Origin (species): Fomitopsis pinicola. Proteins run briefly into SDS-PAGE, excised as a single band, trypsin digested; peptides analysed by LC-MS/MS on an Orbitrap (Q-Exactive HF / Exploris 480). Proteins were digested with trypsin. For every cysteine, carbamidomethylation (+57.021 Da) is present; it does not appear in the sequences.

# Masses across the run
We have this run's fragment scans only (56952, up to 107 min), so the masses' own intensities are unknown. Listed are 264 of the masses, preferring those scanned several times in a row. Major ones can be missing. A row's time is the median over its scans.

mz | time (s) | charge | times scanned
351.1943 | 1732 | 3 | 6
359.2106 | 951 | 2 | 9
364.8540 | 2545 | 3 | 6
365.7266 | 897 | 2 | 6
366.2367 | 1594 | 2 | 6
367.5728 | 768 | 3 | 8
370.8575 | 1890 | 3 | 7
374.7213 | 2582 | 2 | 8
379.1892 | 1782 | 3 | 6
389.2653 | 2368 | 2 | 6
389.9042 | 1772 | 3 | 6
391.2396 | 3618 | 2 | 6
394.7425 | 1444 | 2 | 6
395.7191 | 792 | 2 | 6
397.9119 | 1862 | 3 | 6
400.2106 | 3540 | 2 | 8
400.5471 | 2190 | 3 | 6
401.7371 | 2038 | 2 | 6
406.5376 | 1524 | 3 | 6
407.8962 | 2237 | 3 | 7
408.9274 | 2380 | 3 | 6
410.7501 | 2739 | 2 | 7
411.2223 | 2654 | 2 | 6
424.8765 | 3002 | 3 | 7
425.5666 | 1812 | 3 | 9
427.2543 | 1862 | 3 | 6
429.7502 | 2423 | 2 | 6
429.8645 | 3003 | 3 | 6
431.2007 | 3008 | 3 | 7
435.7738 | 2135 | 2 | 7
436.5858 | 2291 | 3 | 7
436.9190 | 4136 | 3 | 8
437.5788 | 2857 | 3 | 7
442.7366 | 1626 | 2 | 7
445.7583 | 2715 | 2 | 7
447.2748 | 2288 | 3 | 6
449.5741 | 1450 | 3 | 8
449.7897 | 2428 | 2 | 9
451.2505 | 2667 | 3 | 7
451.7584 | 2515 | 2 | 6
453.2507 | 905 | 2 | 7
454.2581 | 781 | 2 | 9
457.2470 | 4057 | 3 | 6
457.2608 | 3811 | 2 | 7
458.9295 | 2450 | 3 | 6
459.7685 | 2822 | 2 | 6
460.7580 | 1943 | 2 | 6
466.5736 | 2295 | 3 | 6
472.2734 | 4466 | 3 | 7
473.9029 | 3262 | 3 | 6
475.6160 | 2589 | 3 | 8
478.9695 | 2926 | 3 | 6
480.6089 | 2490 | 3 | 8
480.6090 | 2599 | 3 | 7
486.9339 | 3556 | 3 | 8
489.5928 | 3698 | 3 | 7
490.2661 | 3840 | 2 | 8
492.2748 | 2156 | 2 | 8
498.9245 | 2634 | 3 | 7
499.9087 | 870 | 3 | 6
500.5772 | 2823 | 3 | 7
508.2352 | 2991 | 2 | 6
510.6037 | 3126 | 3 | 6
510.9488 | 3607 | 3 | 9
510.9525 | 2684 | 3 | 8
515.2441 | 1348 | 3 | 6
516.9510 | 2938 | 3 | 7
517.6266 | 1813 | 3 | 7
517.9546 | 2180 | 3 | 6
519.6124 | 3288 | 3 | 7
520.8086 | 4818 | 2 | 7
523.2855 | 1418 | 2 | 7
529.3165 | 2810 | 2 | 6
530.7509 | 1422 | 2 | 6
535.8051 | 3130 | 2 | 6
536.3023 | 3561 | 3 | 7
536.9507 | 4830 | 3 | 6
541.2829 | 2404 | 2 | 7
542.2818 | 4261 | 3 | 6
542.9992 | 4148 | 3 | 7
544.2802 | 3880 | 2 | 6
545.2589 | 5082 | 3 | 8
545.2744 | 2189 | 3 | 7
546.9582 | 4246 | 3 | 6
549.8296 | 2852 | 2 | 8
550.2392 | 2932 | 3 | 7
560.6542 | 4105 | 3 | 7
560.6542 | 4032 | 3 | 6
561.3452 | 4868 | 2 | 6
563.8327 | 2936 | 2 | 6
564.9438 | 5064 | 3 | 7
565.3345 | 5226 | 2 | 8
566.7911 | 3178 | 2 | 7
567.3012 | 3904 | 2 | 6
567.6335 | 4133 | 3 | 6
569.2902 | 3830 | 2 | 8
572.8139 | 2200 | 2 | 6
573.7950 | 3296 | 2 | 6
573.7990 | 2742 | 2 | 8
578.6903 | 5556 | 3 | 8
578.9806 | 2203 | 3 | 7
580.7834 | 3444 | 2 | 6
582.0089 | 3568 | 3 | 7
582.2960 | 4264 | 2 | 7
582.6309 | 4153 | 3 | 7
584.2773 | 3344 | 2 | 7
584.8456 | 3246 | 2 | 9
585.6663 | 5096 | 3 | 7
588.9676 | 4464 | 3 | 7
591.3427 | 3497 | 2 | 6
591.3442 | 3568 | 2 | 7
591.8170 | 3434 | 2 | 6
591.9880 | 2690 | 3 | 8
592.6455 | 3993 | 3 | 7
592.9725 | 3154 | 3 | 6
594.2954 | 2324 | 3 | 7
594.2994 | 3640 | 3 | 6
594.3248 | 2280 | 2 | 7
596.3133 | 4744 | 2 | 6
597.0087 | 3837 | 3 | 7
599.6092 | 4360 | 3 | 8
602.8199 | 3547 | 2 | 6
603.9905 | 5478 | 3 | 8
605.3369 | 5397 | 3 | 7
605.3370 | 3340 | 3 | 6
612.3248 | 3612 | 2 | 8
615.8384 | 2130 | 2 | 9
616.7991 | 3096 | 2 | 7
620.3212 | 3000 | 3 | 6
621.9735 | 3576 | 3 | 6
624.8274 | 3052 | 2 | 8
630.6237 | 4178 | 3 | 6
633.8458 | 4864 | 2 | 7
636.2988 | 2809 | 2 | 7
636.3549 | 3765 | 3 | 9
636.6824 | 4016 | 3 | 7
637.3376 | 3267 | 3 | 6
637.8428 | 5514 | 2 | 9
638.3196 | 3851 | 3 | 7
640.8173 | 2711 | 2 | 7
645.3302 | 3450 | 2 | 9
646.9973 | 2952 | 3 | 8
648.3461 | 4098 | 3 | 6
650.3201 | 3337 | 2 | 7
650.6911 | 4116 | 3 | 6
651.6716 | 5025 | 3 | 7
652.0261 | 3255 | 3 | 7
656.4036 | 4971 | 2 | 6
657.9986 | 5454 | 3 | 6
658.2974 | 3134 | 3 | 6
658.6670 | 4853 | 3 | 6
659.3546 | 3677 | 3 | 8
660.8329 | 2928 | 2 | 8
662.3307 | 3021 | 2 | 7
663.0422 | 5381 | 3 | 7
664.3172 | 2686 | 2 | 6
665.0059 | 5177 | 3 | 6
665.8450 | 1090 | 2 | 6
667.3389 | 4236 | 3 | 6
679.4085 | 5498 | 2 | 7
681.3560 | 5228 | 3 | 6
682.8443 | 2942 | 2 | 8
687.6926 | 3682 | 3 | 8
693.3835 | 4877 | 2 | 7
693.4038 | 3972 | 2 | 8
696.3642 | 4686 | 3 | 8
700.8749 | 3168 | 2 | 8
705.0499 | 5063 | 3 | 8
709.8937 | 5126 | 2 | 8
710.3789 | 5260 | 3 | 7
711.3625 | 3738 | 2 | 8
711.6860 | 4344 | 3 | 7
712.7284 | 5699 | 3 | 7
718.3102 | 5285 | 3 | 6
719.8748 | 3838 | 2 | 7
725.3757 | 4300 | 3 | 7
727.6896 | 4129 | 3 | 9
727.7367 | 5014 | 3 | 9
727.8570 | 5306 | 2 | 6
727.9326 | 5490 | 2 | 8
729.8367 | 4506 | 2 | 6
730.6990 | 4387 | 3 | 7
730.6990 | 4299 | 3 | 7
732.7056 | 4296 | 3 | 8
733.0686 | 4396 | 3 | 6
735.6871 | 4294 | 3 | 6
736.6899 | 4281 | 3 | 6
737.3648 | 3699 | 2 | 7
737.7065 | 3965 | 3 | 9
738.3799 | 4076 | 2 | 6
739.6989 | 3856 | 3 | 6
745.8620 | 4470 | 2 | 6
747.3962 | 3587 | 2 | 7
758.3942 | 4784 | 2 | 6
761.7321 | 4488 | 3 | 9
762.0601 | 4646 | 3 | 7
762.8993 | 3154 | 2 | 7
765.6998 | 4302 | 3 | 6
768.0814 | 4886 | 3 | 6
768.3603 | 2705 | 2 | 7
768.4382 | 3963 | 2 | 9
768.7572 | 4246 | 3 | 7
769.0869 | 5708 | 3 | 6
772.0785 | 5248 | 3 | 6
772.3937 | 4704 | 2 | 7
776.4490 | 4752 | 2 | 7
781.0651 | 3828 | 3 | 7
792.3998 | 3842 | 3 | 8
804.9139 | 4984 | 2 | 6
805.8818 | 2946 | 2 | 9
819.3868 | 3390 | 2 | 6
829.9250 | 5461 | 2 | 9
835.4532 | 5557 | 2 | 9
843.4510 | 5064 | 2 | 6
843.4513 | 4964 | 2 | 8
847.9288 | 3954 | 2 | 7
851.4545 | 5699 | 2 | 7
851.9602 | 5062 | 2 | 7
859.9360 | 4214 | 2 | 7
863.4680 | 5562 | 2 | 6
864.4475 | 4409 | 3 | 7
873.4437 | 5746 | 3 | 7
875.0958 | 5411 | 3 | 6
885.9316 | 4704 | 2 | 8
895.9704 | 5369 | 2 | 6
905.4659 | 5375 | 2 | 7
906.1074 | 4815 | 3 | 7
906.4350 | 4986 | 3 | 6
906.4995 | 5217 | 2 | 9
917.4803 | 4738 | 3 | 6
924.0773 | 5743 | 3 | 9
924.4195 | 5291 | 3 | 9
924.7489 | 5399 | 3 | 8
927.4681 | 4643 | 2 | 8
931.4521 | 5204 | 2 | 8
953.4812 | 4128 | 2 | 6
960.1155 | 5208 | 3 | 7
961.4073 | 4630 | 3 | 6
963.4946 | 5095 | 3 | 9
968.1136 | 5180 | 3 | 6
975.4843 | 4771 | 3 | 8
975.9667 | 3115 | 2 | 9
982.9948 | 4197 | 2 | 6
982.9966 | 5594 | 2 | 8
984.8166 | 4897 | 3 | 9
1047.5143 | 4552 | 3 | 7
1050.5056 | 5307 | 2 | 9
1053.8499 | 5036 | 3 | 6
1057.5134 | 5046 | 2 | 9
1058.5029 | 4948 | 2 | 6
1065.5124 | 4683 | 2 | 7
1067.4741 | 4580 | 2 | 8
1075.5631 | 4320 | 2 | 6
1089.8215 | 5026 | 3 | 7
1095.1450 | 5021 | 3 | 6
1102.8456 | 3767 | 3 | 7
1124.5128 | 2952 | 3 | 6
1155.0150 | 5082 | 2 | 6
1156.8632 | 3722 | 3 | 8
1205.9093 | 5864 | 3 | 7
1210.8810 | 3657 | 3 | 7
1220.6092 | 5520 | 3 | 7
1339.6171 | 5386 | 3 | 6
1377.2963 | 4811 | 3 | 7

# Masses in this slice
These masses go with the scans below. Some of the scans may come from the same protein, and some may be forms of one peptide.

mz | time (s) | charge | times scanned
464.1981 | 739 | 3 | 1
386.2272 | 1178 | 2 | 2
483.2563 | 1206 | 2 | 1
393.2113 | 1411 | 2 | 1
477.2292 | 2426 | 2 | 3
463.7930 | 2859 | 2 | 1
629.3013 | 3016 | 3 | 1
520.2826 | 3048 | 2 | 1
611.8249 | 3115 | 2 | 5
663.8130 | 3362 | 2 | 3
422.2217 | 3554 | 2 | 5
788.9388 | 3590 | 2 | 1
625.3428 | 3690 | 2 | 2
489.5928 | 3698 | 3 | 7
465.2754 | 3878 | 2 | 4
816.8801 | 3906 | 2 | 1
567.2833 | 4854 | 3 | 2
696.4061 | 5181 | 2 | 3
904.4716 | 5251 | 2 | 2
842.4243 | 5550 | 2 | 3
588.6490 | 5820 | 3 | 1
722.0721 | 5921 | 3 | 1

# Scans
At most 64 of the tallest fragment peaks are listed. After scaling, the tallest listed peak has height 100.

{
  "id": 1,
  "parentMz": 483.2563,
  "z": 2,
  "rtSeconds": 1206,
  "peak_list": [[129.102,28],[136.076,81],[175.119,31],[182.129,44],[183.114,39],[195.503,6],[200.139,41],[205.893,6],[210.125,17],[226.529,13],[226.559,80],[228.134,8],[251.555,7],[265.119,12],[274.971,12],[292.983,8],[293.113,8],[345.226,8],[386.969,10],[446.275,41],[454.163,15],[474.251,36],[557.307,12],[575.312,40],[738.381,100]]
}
Fragment ions: 175.119 [y1], 345.226 [y3], 446.275 [y4], 575.312 [y5], 738.381 [y6], 228.134 [b2], 557.307 [y5-H2O], 210.125 [b2-H2O], 200.139 [a2], 474.251 [prec-H2O^2+], 265.119 [internal-YE-CO], 293.113 [internal-YE], 136.076 [immonium Y]
Leading candidate: QVYETAVR
Reliability: 99%

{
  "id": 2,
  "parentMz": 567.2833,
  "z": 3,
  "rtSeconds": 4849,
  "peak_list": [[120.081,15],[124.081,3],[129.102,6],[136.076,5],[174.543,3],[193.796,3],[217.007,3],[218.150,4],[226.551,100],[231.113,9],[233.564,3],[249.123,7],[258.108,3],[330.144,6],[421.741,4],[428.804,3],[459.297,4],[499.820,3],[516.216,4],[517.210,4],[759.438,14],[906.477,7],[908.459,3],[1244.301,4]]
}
Fragment ions: 218.150 [y2], 459.297 [y5], 759.438 [y9], 906.477 [y10], 129.102 [y1-H2O], 330.144 [b3-H2O], 516.216 [b5-H2O], 249.123 [a2], 258.108 [internal-AAD], 120.081 [immonium F]
Leading candidate: EFAADFLM[+15.9949]GGVSAAVAK
Reliability: 90%

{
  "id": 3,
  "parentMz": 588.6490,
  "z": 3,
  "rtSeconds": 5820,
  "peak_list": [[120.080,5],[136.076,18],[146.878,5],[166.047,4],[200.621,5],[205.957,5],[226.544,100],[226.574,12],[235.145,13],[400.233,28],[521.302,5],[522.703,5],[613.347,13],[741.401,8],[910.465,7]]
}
Fragment ions: 400.233 [y4], 200.621 [y4^2+], 613.347 [y6], 741.401 [y7], 910.465 [b7], 235.145 [a2], 136.076 [immonium Y]
Leading candidate: YVYLEELLQNVPGAR
Reliability: 90%

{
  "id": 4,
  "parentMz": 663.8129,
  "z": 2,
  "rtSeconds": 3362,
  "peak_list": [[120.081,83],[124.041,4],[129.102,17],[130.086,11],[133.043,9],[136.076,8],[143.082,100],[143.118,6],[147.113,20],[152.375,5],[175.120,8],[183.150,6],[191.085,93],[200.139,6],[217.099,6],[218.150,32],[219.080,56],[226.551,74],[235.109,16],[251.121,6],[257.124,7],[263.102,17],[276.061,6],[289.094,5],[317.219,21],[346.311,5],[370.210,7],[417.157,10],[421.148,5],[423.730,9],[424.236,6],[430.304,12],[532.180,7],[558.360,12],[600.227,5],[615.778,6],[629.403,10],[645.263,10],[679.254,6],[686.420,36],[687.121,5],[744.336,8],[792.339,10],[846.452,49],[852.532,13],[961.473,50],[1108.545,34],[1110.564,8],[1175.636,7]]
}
Fragment ions: 147.113 [y1], 218.150 [y2], 317.219 [y3], 430.304 [y4], 558.360 [y5], 629.403 [y6], 686.420 [y7], 846.452 [y8], 423.730 [y8^2+], 961.473 [y9], 1108.545 [y10], 219.080 [b2], 129.102 [y1-H2O], 130.086 [y1-NH3], 200.139 [y2-H2O], 191.085 [a2], 235.109 [internal-FD-CO], 257.124 [internal-GAQ], 263.102 [internal-FD], 289.094 [internal-CGA], 370.210 [internal-GAQI], 417.157 [internal-CGAQ], 120.081 [immonium F], 133.043 [immonium C(cam)]
Leading candidate: SMFDCGAQIVAK
Reliability: 99%

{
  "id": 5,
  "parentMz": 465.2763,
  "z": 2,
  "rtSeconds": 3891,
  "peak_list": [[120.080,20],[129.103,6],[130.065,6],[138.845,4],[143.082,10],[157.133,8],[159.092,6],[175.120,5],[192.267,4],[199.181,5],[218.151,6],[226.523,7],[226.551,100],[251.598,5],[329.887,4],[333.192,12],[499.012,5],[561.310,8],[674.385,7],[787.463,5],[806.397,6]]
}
Fragment ions: 333.192 [y2], 561.310 [y4], 674.385 [y5], 787.463 [y6], 143.082 [b2], 129.103 [y1-H2O], 159.092 [immonium W]
Leading candidate: AALLEVWK
Reliability: 98%

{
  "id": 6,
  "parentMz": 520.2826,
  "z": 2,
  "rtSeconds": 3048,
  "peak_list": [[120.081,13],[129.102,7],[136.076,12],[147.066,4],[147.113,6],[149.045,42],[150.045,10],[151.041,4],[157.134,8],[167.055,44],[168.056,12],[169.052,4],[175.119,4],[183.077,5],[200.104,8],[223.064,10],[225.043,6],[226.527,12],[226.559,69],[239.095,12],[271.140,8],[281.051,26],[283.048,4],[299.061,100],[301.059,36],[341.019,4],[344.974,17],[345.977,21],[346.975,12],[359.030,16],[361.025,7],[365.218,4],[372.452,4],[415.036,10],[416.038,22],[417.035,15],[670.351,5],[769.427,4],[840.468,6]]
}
Fragment ions: 147.113 [y1], 365.218 [y3], 670.351 [y6], 769.427 [y7], 840.468 [y8], 200.104 [b2], 271.140 [b3], 129.102 [y1-H2O], 183.077 [b2-NH3], 120.081 [immonium F]
Leading candidate: AQAVFSAFAK
Reliability: 90%

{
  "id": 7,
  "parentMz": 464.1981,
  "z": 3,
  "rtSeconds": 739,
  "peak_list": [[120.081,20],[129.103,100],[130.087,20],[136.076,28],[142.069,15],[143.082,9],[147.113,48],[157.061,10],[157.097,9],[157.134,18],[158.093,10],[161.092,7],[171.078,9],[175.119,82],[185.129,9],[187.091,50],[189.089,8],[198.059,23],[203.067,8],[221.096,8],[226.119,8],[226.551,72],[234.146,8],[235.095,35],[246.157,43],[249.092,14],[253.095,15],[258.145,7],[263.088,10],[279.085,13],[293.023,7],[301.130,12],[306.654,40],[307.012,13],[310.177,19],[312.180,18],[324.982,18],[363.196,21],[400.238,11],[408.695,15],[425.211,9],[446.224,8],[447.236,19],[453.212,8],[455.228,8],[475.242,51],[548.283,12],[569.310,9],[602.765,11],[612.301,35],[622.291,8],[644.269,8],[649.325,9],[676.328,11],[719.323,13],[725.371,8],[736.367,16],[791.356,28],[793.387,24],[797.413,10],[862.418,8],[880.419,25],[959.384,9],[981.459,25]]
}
Fragment ions: 147.113 [y1], 310.177 [y2], 447.236 [y3], 548.283 [y4], 736.367 [y6], 793.387 [y7], 880.419 [y8], 981.459 [y9], 279.085 [b2], 129.103 [y1-H2O], 130.087 [y1-NH3], 136.076 [immonium Y]
Leading candidate: M[+15.9949]MMTSGSTTHYK
Reliability: 45%
Other contenders: MM[+15.9949]MTSGSTTHYK, probability 30%; MMM[+15.9949]TSGSTTHYK, probability 20%
Too few site-determining ions to place the modification firmly.

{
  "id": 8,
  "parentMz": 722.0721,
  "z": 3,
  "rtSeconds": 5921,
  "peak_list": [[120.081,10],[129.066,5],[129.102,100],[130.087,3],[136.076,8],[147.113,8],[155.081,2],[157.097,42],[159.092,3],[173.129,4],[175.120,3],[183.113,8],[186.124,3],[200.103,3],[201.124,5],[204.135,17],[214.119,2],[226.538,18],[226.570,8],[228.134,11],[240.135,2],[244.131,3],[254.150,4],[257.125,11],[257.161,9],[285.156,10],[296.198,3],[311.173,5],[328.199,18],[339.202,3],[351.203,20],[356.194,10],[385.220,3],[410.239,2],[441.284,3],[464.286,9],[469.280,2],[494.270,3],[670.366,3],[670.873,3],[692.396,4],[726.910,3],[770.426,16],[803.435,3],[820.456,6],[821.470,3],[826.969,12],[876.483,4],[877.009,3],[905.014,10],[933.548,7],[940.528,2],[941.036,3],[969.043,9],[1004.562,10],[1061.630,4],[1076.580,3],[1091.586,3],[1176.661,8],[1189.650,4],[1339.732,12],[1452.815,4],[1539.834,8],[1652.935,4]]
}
Fragment ions: 147.113 [y1], 204.135 [y2], 351.203 [y3], 464.286 [y4], 692.396 [y6], 820.456 [y7], 933.548 [y8], 1061.630 [y9], 1176.661 [y10], 1339.732 [y11], 670.366 [y11^2+], 1452.815 [y12], 726.910 [y12^2+], 1539.834 [y13], 770.426 [y13^2+], 1652.935 [y14], 826.969 [y14^2+], 905.014 [y16^2+], 940.528 [y17^2+], 969.043 [y18^2+], 1004.562 [y19^2+], 157.097 [b2], 228.134 [b3], 285.156 [b4], 356.194 [b5], 130.087 [y1-NH3], 186.124 [y2-H2O], 803.435 [y7-NH3], 494.270 [b7-H2O], 129.102 [a2], 257.161 [a4], 328.199 [a5], 129.066 [internal-AG], 173.129 [internal-LS-CO], 183.113 [internal-LS-H2O], 200.103 [internal-AGA], 201.124 [internal-LS], 244.131 [internal-DK], 257.125 [internal-AGAG], 120.081 [immonium F], 136.076 [immonium Y], 670.873 [y11^2+ 13C], 941.036 [y17^2+ 13C]
Leading candidate: GVAGAGVLSLYDKLQEVLFGK
Reliability: 99%

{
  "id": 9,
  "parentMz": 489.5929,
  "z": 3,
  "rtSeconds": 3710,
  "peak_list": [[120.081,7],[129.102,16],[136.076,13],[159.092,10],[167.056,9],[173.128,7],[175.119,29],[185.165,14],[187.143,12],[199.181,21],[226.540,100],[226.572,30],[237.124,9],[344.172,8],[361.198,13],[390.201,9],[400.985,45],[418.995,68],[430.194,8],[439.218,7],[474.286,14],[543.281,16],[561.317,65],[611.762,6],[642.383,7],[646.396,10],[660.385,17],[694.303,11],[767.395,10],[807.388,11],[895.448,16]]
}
Fragment ions: 175.119 [y1], 361.198 [y2], 474.286 [y3], 561.317 [y4], 660.385 [y5], 694.303 [b6], 807.388 [b7], 344.172 [y2-NH3], 237.124 [a2], 430.194 [internal-KDEG], 136.076 [immonium Y], 159.092 [immonium W]
Leading candidate: TYKDEGLVSLWR
Reliability: 99%

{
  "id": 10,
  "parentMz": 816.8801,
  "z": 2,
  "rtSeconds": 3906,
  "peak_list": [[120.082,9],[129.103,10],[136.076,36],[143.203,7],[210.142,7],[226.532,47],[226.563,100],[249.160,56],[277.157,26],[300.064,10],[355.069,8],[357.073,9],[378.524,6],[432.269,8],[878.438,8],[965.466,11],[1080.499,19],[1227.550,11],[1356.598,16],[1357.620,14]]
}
Fragment ions: 878.438 [y8], 965.466 [y9], 1080.499 [y10], 1227.550 [y11], 1356.598 [y12], 277.157 [b2], 129.103 [y1-H2O], 249.160 [a2], 120.082 [immonium F], 136.076 [immonium Y]
Leading candidate: YIEFDSSNSSAWVK
Reliability: 90%

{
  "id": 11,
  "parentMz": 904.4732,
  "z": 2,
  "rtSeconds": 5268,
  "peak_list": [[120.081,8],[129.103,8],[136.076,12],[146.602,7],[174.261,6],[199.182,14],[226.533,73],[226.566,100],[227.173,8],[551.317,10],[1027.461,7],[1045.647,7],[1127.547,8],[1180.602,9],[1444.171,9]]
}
Fragment ions: 551.317 [y4], 1180.602 [y9], 227.173 [b2], 129.103 [y1-H2O], 199.182 [a2], 136.076 [immonium Y]
Leading candidate: ILSQWSDQLWYLQK
Reliability: 60%

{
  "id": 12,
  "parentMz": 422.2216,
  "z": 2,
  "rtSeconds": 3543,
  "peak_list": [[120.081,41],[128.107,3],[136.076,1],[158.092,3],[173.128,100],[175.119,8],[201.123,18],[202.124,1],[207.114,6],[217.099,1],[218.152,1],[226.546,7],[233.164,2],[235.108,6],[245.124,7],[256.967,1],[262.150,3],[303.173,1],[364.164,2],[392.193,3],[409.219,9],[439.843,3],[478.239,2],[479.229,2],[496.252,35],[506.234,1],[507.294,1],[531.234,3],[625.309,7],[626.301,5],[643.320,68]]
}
Fragment ions: 175.119 [y1], 262.150 [y2], 409.219 [y3], 496.252 [y4], 643.320 [y5], 201.123 [b2], 158.092 [y1-NH3], 245.124 [y2-NH3], 392.193 [y3-NH3], 478.239 [y4-H2O], 479.229 [y4-NH3], 625.309 [y5-H2O], 173.128 [a2], 207.114 [internal-FS-CO], 217.099 [internal-FS-H2O], 235.108 [internal-FS], 120.081 [immonium F]
Leading candidate: SLFSFSR
Reliability: 99%

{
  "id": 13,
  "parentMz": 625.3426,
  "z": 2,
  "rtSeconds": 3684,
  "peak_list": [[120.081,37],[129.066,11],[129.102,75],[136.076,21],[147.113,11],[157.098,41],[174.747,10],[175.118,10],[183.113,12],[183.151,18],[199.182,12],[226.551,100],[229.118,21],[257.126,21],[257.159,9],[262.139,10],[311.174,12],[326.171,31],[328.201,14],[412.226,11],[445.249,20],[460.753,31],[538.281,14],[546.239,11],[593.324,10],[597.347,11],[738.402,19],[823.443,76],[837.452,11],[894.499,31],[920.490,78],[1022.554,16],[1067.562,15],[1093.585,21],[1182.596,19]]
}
Compared with scan 8, this peptide measures about 914.52 Da lighter. The peaks in common include that scan's b2 and y1. Moved by the same mass: that scan's y10 to 262.139 (y2 here), y12 to 538.281 (y4 here), y14 to 738.402 (y6 here).
Fragment ions: 147.113 [y1], 262.139 [y2], 538.281 [y4], 738.402 [y6], 894.499 [y8], 1022.554 [y10], 1093.585 [y11], 157.098 [b2], 129.102 [a2], 257.126 [internal-AGAG], 136.076 [immonium Y]
Leading candidate: GVAGAGVLSLYDK
Reliability: 99%
Another precursor seems to contribute: LDAGQPLDFPPETAHIR, charge 3, m/z 626.32; its peaks: 175.118 [y1], 229.118 [b2], 597.347 [y5], 823.443 [y7], 920.490 [y8], 1067.562 [y9], 1182.596 [y10]

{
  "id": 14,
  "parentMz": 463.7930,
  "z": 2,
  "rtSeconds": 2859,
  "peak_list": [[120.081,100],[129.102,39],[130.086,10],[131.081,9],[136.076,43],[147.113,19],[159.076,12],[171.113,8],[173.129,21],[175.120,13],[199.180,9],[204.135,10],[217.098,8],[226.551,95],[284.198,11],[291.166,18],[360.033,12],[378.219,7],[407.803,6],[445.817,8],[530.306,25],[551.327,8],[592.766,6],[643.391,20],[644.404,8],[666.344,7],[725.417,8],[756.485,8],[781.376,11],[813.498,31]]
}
Fragment ions: 175.120 [y1], 530.306 [y4], 643.391 [y5], 813.498 [y7], 171.113 [b2], 284.198 [b3]
Leading candidate: IGLLIQNR
Reliability: 99%

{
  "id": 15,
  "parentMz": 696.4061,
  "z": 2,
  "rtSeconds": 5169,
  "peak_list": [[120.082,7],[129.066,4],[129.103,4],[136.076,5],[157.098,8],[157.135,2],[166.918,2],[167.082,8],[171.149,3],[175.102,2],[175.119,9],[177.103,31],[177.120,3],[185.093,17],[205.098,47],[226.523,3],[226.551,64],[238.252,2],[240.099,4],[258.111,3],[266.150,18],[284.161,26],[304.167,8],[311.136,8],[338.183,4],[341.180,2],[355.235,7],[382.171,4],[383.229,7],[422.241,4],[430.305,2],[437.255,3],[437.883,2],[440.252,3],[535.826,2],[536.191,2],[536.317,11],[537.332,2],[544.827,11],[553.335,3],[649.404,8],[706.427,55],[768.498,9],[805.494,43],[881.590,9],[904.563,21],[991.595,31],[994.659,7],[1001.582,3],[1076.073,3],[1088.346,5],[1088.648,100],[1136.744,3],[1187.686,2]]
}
Fragment ions: 175.119 [y1], 338.183 [y2], 437.255 [y3], 536.317 [y4], 649.404 [y5], 706.427 [y6], 805.494 [y7], 904.563 [y8], 991.595 [y9], 1088.648 [y10], 544.827 [y10^2+], 205.098 [b2], 304.167 [b3], 535.826 [y10-H2O^2+], 177.103 [a2], 129.103 [internal-VG-CO], 157.098 [internal-VG], 167.082 [internal-PS-H2O], 185.093 [internal-PS], 266.150 [internal-VPS-H2O], 284.161 [internal-VPS], 383.229 [internal-VPSV], 440.252 [internal-PSVVG], 553.335 [internal-PSVVGI], 120.082 [immonium F], 136.076 [immonium Y]
Leading candidate: GFVPSVVGIVVYR
Reliability: 99%

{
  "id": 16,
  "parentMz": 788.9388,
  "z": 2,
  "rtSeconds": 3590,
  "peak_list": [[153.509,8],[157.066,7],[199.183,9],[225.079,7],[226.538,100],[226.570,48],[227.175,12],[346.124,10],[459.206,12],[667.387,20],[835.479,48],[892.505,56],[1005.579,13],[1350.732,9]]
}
Fragment ions: 667.387 [y6], 835.479 [y8], 892.505 [y9], 1005.579 [y10], 227.175 [b2], 199.183 [a2], 346.124 [internal-TDE], 459.206 [internal-LTDE]
Leading candidate: ILTDELGPAPAQVPR
Reliability: 90%

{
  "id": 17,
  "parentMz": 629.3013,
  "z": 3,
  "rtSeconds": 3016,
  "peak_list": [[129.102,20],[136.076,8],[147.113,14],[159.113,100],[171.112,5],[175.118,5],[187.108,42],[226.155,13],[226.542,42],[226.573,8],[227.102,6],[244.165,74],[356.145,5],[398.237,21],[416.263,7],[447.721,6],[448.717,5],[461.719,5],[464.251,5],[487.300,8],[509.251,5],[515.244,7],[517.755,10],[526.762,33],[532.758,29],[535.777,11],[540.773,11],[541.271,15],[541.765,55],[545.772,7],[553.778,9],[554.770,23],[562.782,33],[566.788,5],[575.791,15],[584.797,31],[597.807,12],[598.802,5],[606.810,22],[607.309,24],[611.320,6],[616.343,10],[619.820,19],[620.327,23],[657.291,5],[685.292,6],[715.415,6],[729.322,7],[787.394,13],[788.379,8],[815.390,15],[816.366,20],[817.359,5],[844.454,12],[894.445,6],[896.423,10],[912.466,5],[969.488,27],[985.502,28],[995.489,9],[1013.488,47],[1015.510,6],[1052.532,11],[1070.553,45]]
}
Fragment ions: 175.118 [y1], 416.263 [y4], 487.300 [y5], 616.343 [y6], 715.415 [y7], 844.454 [y8], 1070.553 [y10], 535.777 [y10^2+], 729.322 [b7], 1052.532 [y10-H2O]
Leading candidate: DAREEGASPEEVEAAIGR
Reliability: 90%

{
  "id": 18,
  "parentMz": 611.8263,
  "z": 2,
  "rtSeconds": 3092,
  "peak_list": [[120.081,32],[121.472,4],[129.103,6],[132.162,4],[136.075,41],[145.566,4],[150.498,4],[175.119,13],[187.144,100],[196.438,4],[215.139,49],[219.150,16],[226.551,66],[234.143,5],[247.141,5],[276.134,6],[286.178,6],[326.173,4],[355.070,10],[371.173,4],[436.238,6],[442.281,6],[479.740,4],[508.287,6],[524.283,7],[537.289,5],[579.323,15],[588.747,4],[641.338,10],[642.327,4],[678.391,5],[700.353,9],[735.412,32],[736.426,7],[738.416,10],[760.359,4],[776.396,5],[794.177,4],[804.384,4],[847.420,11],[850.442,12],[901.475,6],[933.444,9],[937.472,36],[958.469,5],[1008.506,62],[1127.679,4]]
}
Fragment ions: 175.119 [y1], 508.287 [y4], 579.323 [y5], 678.391 [y6], 735.412 [y7], 850.442 [y8], 937.472 [y9], 1008.506 [y10], 215.139 [b2], 286.178 [b3], 187.144 [a2], 136.075 [immonium Y]
Leading candidate: TLASDGVAGLYR
Reliability: 99%

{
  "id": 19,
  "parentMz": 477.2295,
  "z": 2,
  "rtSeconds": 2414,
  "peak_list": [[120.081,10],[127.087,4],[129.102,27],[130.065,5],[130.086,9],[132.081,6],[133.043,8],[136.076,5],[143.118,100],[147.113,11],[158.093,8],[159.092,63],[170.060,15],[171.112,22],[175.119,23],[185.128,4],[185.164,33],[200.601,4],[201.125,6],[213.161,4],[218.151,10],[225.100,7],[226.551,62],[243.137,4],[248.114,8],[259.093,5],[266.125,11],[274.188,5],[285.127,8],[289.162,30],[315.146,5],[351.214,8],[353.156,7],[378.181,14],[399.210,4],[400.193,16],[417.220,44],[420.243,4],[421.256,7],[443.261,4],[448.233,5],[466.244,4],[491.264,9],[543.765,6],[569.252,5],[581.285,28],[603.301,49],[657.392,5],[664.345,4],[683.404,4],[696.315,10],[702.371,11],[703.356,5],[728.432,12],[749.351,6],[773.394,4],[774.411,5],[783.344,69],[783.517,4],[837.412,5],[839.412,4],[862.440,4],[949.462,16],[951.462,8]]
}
Fragment ions: 175.119 [y1], 274.188 [y2], 421.256 [y3], 581.285 [y4], 696.315 [y5], 783.344 [y6], 171.112 [b2], 158.093 [y1-NH3], 143.118 [a2], 120.081 [immonium F], 133.043 [immonium C(cam)]
Leading candidate: GISDCFVR
Reliability: 99%
Another precursor seems to contribute: VLGAHSIEELCAK, charge 3, m/z 476.25; its peaks: 147.113 [y1], 213.161 [b2], 218.151 [y2], 378.181 [y3], 491.264 [y4], 749.351 [y6], 862.440 [y7], 949.462 [y8]

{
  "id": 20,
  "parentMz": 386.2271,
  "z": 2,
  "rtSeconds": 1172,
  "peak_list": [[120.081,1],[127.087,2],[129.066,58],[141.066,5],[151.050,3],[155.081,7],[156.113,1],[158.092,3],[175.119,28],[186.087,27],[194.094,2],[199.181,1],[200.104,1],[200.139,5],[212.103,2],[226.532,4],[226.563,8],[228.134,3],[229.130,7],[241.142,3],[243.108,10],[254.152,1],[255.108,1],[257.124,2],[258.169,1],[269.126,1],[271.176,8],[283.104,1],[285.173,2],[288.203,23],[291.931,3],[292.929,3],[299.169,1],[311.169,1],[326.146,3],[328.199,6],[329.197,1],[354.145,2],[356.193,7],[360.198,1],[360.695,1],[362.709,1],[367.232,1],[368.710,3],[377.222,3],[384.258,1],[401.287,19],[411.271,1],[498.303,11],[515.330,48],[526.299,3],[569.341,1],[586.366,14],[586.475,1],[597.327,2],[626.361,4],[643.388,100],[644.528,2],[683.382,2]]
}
Fragment ions: 175.119 [y1], 288.203 [y2], 401.287 [y3], 515.330 [y4], 258.169 [y4^2+], 586.366 [y5], 643.388 [y6], 129.066 [b2], 186.087 [b3], 257.124 [b4], 271.176 [y2-NH3], 384.258 [y3-NH3], 498.303 [y4-NH3], 569.341 [y5-NH3], 285.173 [y5-NH3^2+], 626.361 [y6-NH3], 354.145 [b5-NH3], 158.092 [a3], 229.130 [a4], 377.222 [prec-H2O^2+], 200.104 [internal-AGA], 200.139 [internal-NI-CO], 228.134 [internal-NI], 243.108 [internal-GAN], 299.169 [internal-ANI], 356.193 [internal-GANI]
Leading candidate: GAGANILR
Reliability: 45%
Other contenders: GAGANIIR, probability 45%
I/L variants: identical fragment masses.

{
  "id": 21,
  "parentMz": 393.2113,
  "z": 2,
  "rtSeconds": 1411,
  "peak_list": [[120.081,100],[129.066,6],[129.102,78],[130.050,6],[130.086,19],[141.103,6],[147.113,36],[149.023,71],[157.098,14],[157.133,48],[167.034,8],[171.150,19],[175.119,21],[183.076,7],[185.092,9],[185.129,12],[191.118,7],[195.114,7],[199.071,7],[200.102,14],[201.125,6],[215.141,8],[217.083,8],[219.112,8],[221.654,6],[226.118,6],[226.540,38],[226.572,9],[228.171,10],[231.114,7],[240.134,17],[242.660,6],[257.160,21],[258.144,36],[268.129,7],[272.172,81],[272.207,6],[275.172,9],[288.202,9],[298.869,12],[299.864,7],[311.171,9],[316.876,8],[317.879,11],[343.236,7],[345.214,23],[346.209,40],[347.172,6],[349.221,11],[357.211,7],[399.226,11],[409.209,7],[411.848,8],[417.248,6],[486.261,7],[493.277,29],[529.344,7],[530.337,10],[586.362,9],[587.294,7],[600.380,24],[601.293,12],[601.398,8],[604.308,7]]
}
Fragment ions: 175.119 [y1], 272.172 [y2], 486.261 [y4], 601.293 [y5], 185.129 [b2], 399.226 [b4], 157.133 [a2]
Leading candidate: ALDVDPR
Reliability: 95%

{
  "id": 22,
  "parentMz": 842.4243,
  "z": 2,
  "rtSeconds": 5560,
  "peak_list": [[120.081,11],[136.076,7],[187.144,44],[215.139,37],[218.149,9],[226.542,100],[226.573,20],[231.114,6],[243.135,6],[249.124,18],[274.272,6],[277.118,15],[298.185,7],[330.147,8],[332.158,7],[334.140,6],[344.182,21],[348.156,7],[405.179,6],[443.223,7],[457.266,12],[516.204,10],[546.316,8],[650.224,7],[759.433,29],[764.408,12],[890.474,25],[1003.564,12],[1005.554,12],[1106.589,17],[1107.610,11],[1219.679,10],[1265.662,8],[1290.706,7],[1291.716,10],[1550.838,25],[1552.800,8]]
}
Against scan 2, the neutral mass is about 15.99 Da lighter. The peaks in common include that scan's y2 and y9. Moved by the same mass: that scan's y10 to 890.474.
Fragment ions: 218.149 [y2], 546.316 [y6], 759.433 [y9], 890.474 [y10], 1003.564 [y11], 1265.662 [y13], 277.118 [b2], 348.156 [b3], 330.147 [b3-H2O], 516.204 [b5-H2O], 249.124 [a2], 334.140 [internal-ADF], 405.179 [internal-FAAD], 120.081 [immonium F]
Leading candidate: EFAADFLMGGVSAAVAK
Reliability: 99%
Another precursor seems to contribute: TLELIDTTSPYALTGAIFAQDRK, charge 3, m/z 842.11; its peaks: 215.139 [b2], 344.182 [b3], 457.266 [b4], 764.408 [y6], 1106.589 [y10], 1219.679 [y11], 1550.838 [y14]

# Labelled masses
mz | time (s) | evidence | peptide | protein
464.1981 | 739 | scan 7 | M[+15.9949]MMTSGSTTHYK (site uncertain) | ADP/ATP translocase (S8EI11)
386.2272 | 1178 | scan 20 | GAGANILR (I or L uncertain) | ADP/ATP translocase (S8EI11)
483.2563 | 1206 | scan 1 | QVYETAVR | Pre-mRNA-splicing factor CLF1 (S8DKH7)
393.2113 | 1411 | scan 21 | ALDVDPR | Pre-mRNA-splicing factor CLF1 (S8DKH7)
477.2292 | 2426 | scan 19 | GISDCFVR | ADP/ATP translocase (S8EI11)
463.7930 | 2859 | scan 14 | IGLLIQNR | Ras GTPase-activating protein (A0A165T675)
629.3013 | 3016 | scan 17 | DAREEGASPEEVEAAIGR | a variant or close relative of Pre-mRNA-splicing factor CLF1 (S8DKH7)
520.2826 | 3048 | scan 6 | AQAVFSAFAK | Pre-mRNA-splicing factor CLF1 (S8DKH7)
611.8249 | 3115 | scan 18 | TLASDGVAGLYR | ADP/ATP translocase (S8EI11)
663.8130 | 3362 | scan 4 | SMFDCGAQIVAK | ADP/ATP translocase (S8EI11)
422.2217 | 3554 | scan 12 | SLFSFSR | ADP/ATP translocase (S8EI11)
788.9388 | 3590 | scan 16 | ILTDELGPAPAQVPR | Ras GTPase-activating protein (A0A165T675)
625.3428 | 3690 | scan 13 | GVAGAGVLSLYDK | ADP/ATP translocase (S8EI11)
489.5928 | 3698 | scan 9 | TYKDEGLVSLWR | ADP/ATP translocase (S8EI11)
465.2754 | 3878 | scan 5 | AALLEVWK | Pre-mRNA-splicing factor CLF1 (S8DKH7)
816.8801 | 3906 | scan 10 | YIEFDSSNSSAWVK | Pre-mRNA-splicing factor CLF1 (S8DKH7)
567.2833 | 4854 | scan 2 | EFAADFLM[+15.9949]GGVSAAVAK | ADP/ATP translocase (S8EI11)
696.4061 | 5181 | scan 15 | GFVPSVVGIVVYR | ADP/ATP translocase (S8EI11)
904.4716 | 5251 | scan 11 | ILSQWSDQLWYLQK (uncertain) | SURF4-domain-containing protein (S8DWD9), if the peptide is right
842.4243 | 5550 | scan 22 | EFAADFLMGGVSAAVAK | ADP/ATP translocase (S8EI11)
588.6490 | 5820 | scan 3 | YVYLEELLQNVPGAR | a variant or close relative of Pre-mRNA-splicing factor CLF1 (S8DKH7)
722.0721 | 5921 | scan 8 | GVAGAGVLSLYDKLQEVLFGK | ADP/ATP translocase (S8EI11)

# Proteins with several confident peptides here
- Scans 1, 3, 5, 6, 10, 17 and 21: 7 peptides of Pre-mRNA-splicing factor CLF1 (FOMPIDRAFT_1026325, S8DKH7, Fomitopsis schrenkii) or of its close relatives.
- Scans 2, 4, 7, 8, 9, 12, 13, 15, 18, 19, 20 and 22: 11 peptides of ADP/ATP translocase (FOMPIDRAFT_1022048, S8EI11, Fomitopsis schrenkii). These scans cover residues 12-28, 59-78, 103-109, 170-194, 245-268 and 277-305 of its 312 residues.
- Scans 14 and 16: 2 peptides of Ras GTPase-activating protein (DAEQUDRAFT_722076, A0A165T675, Daedalea quercina). These scans cover residues 85-92 and 472-486 of its 774 residues.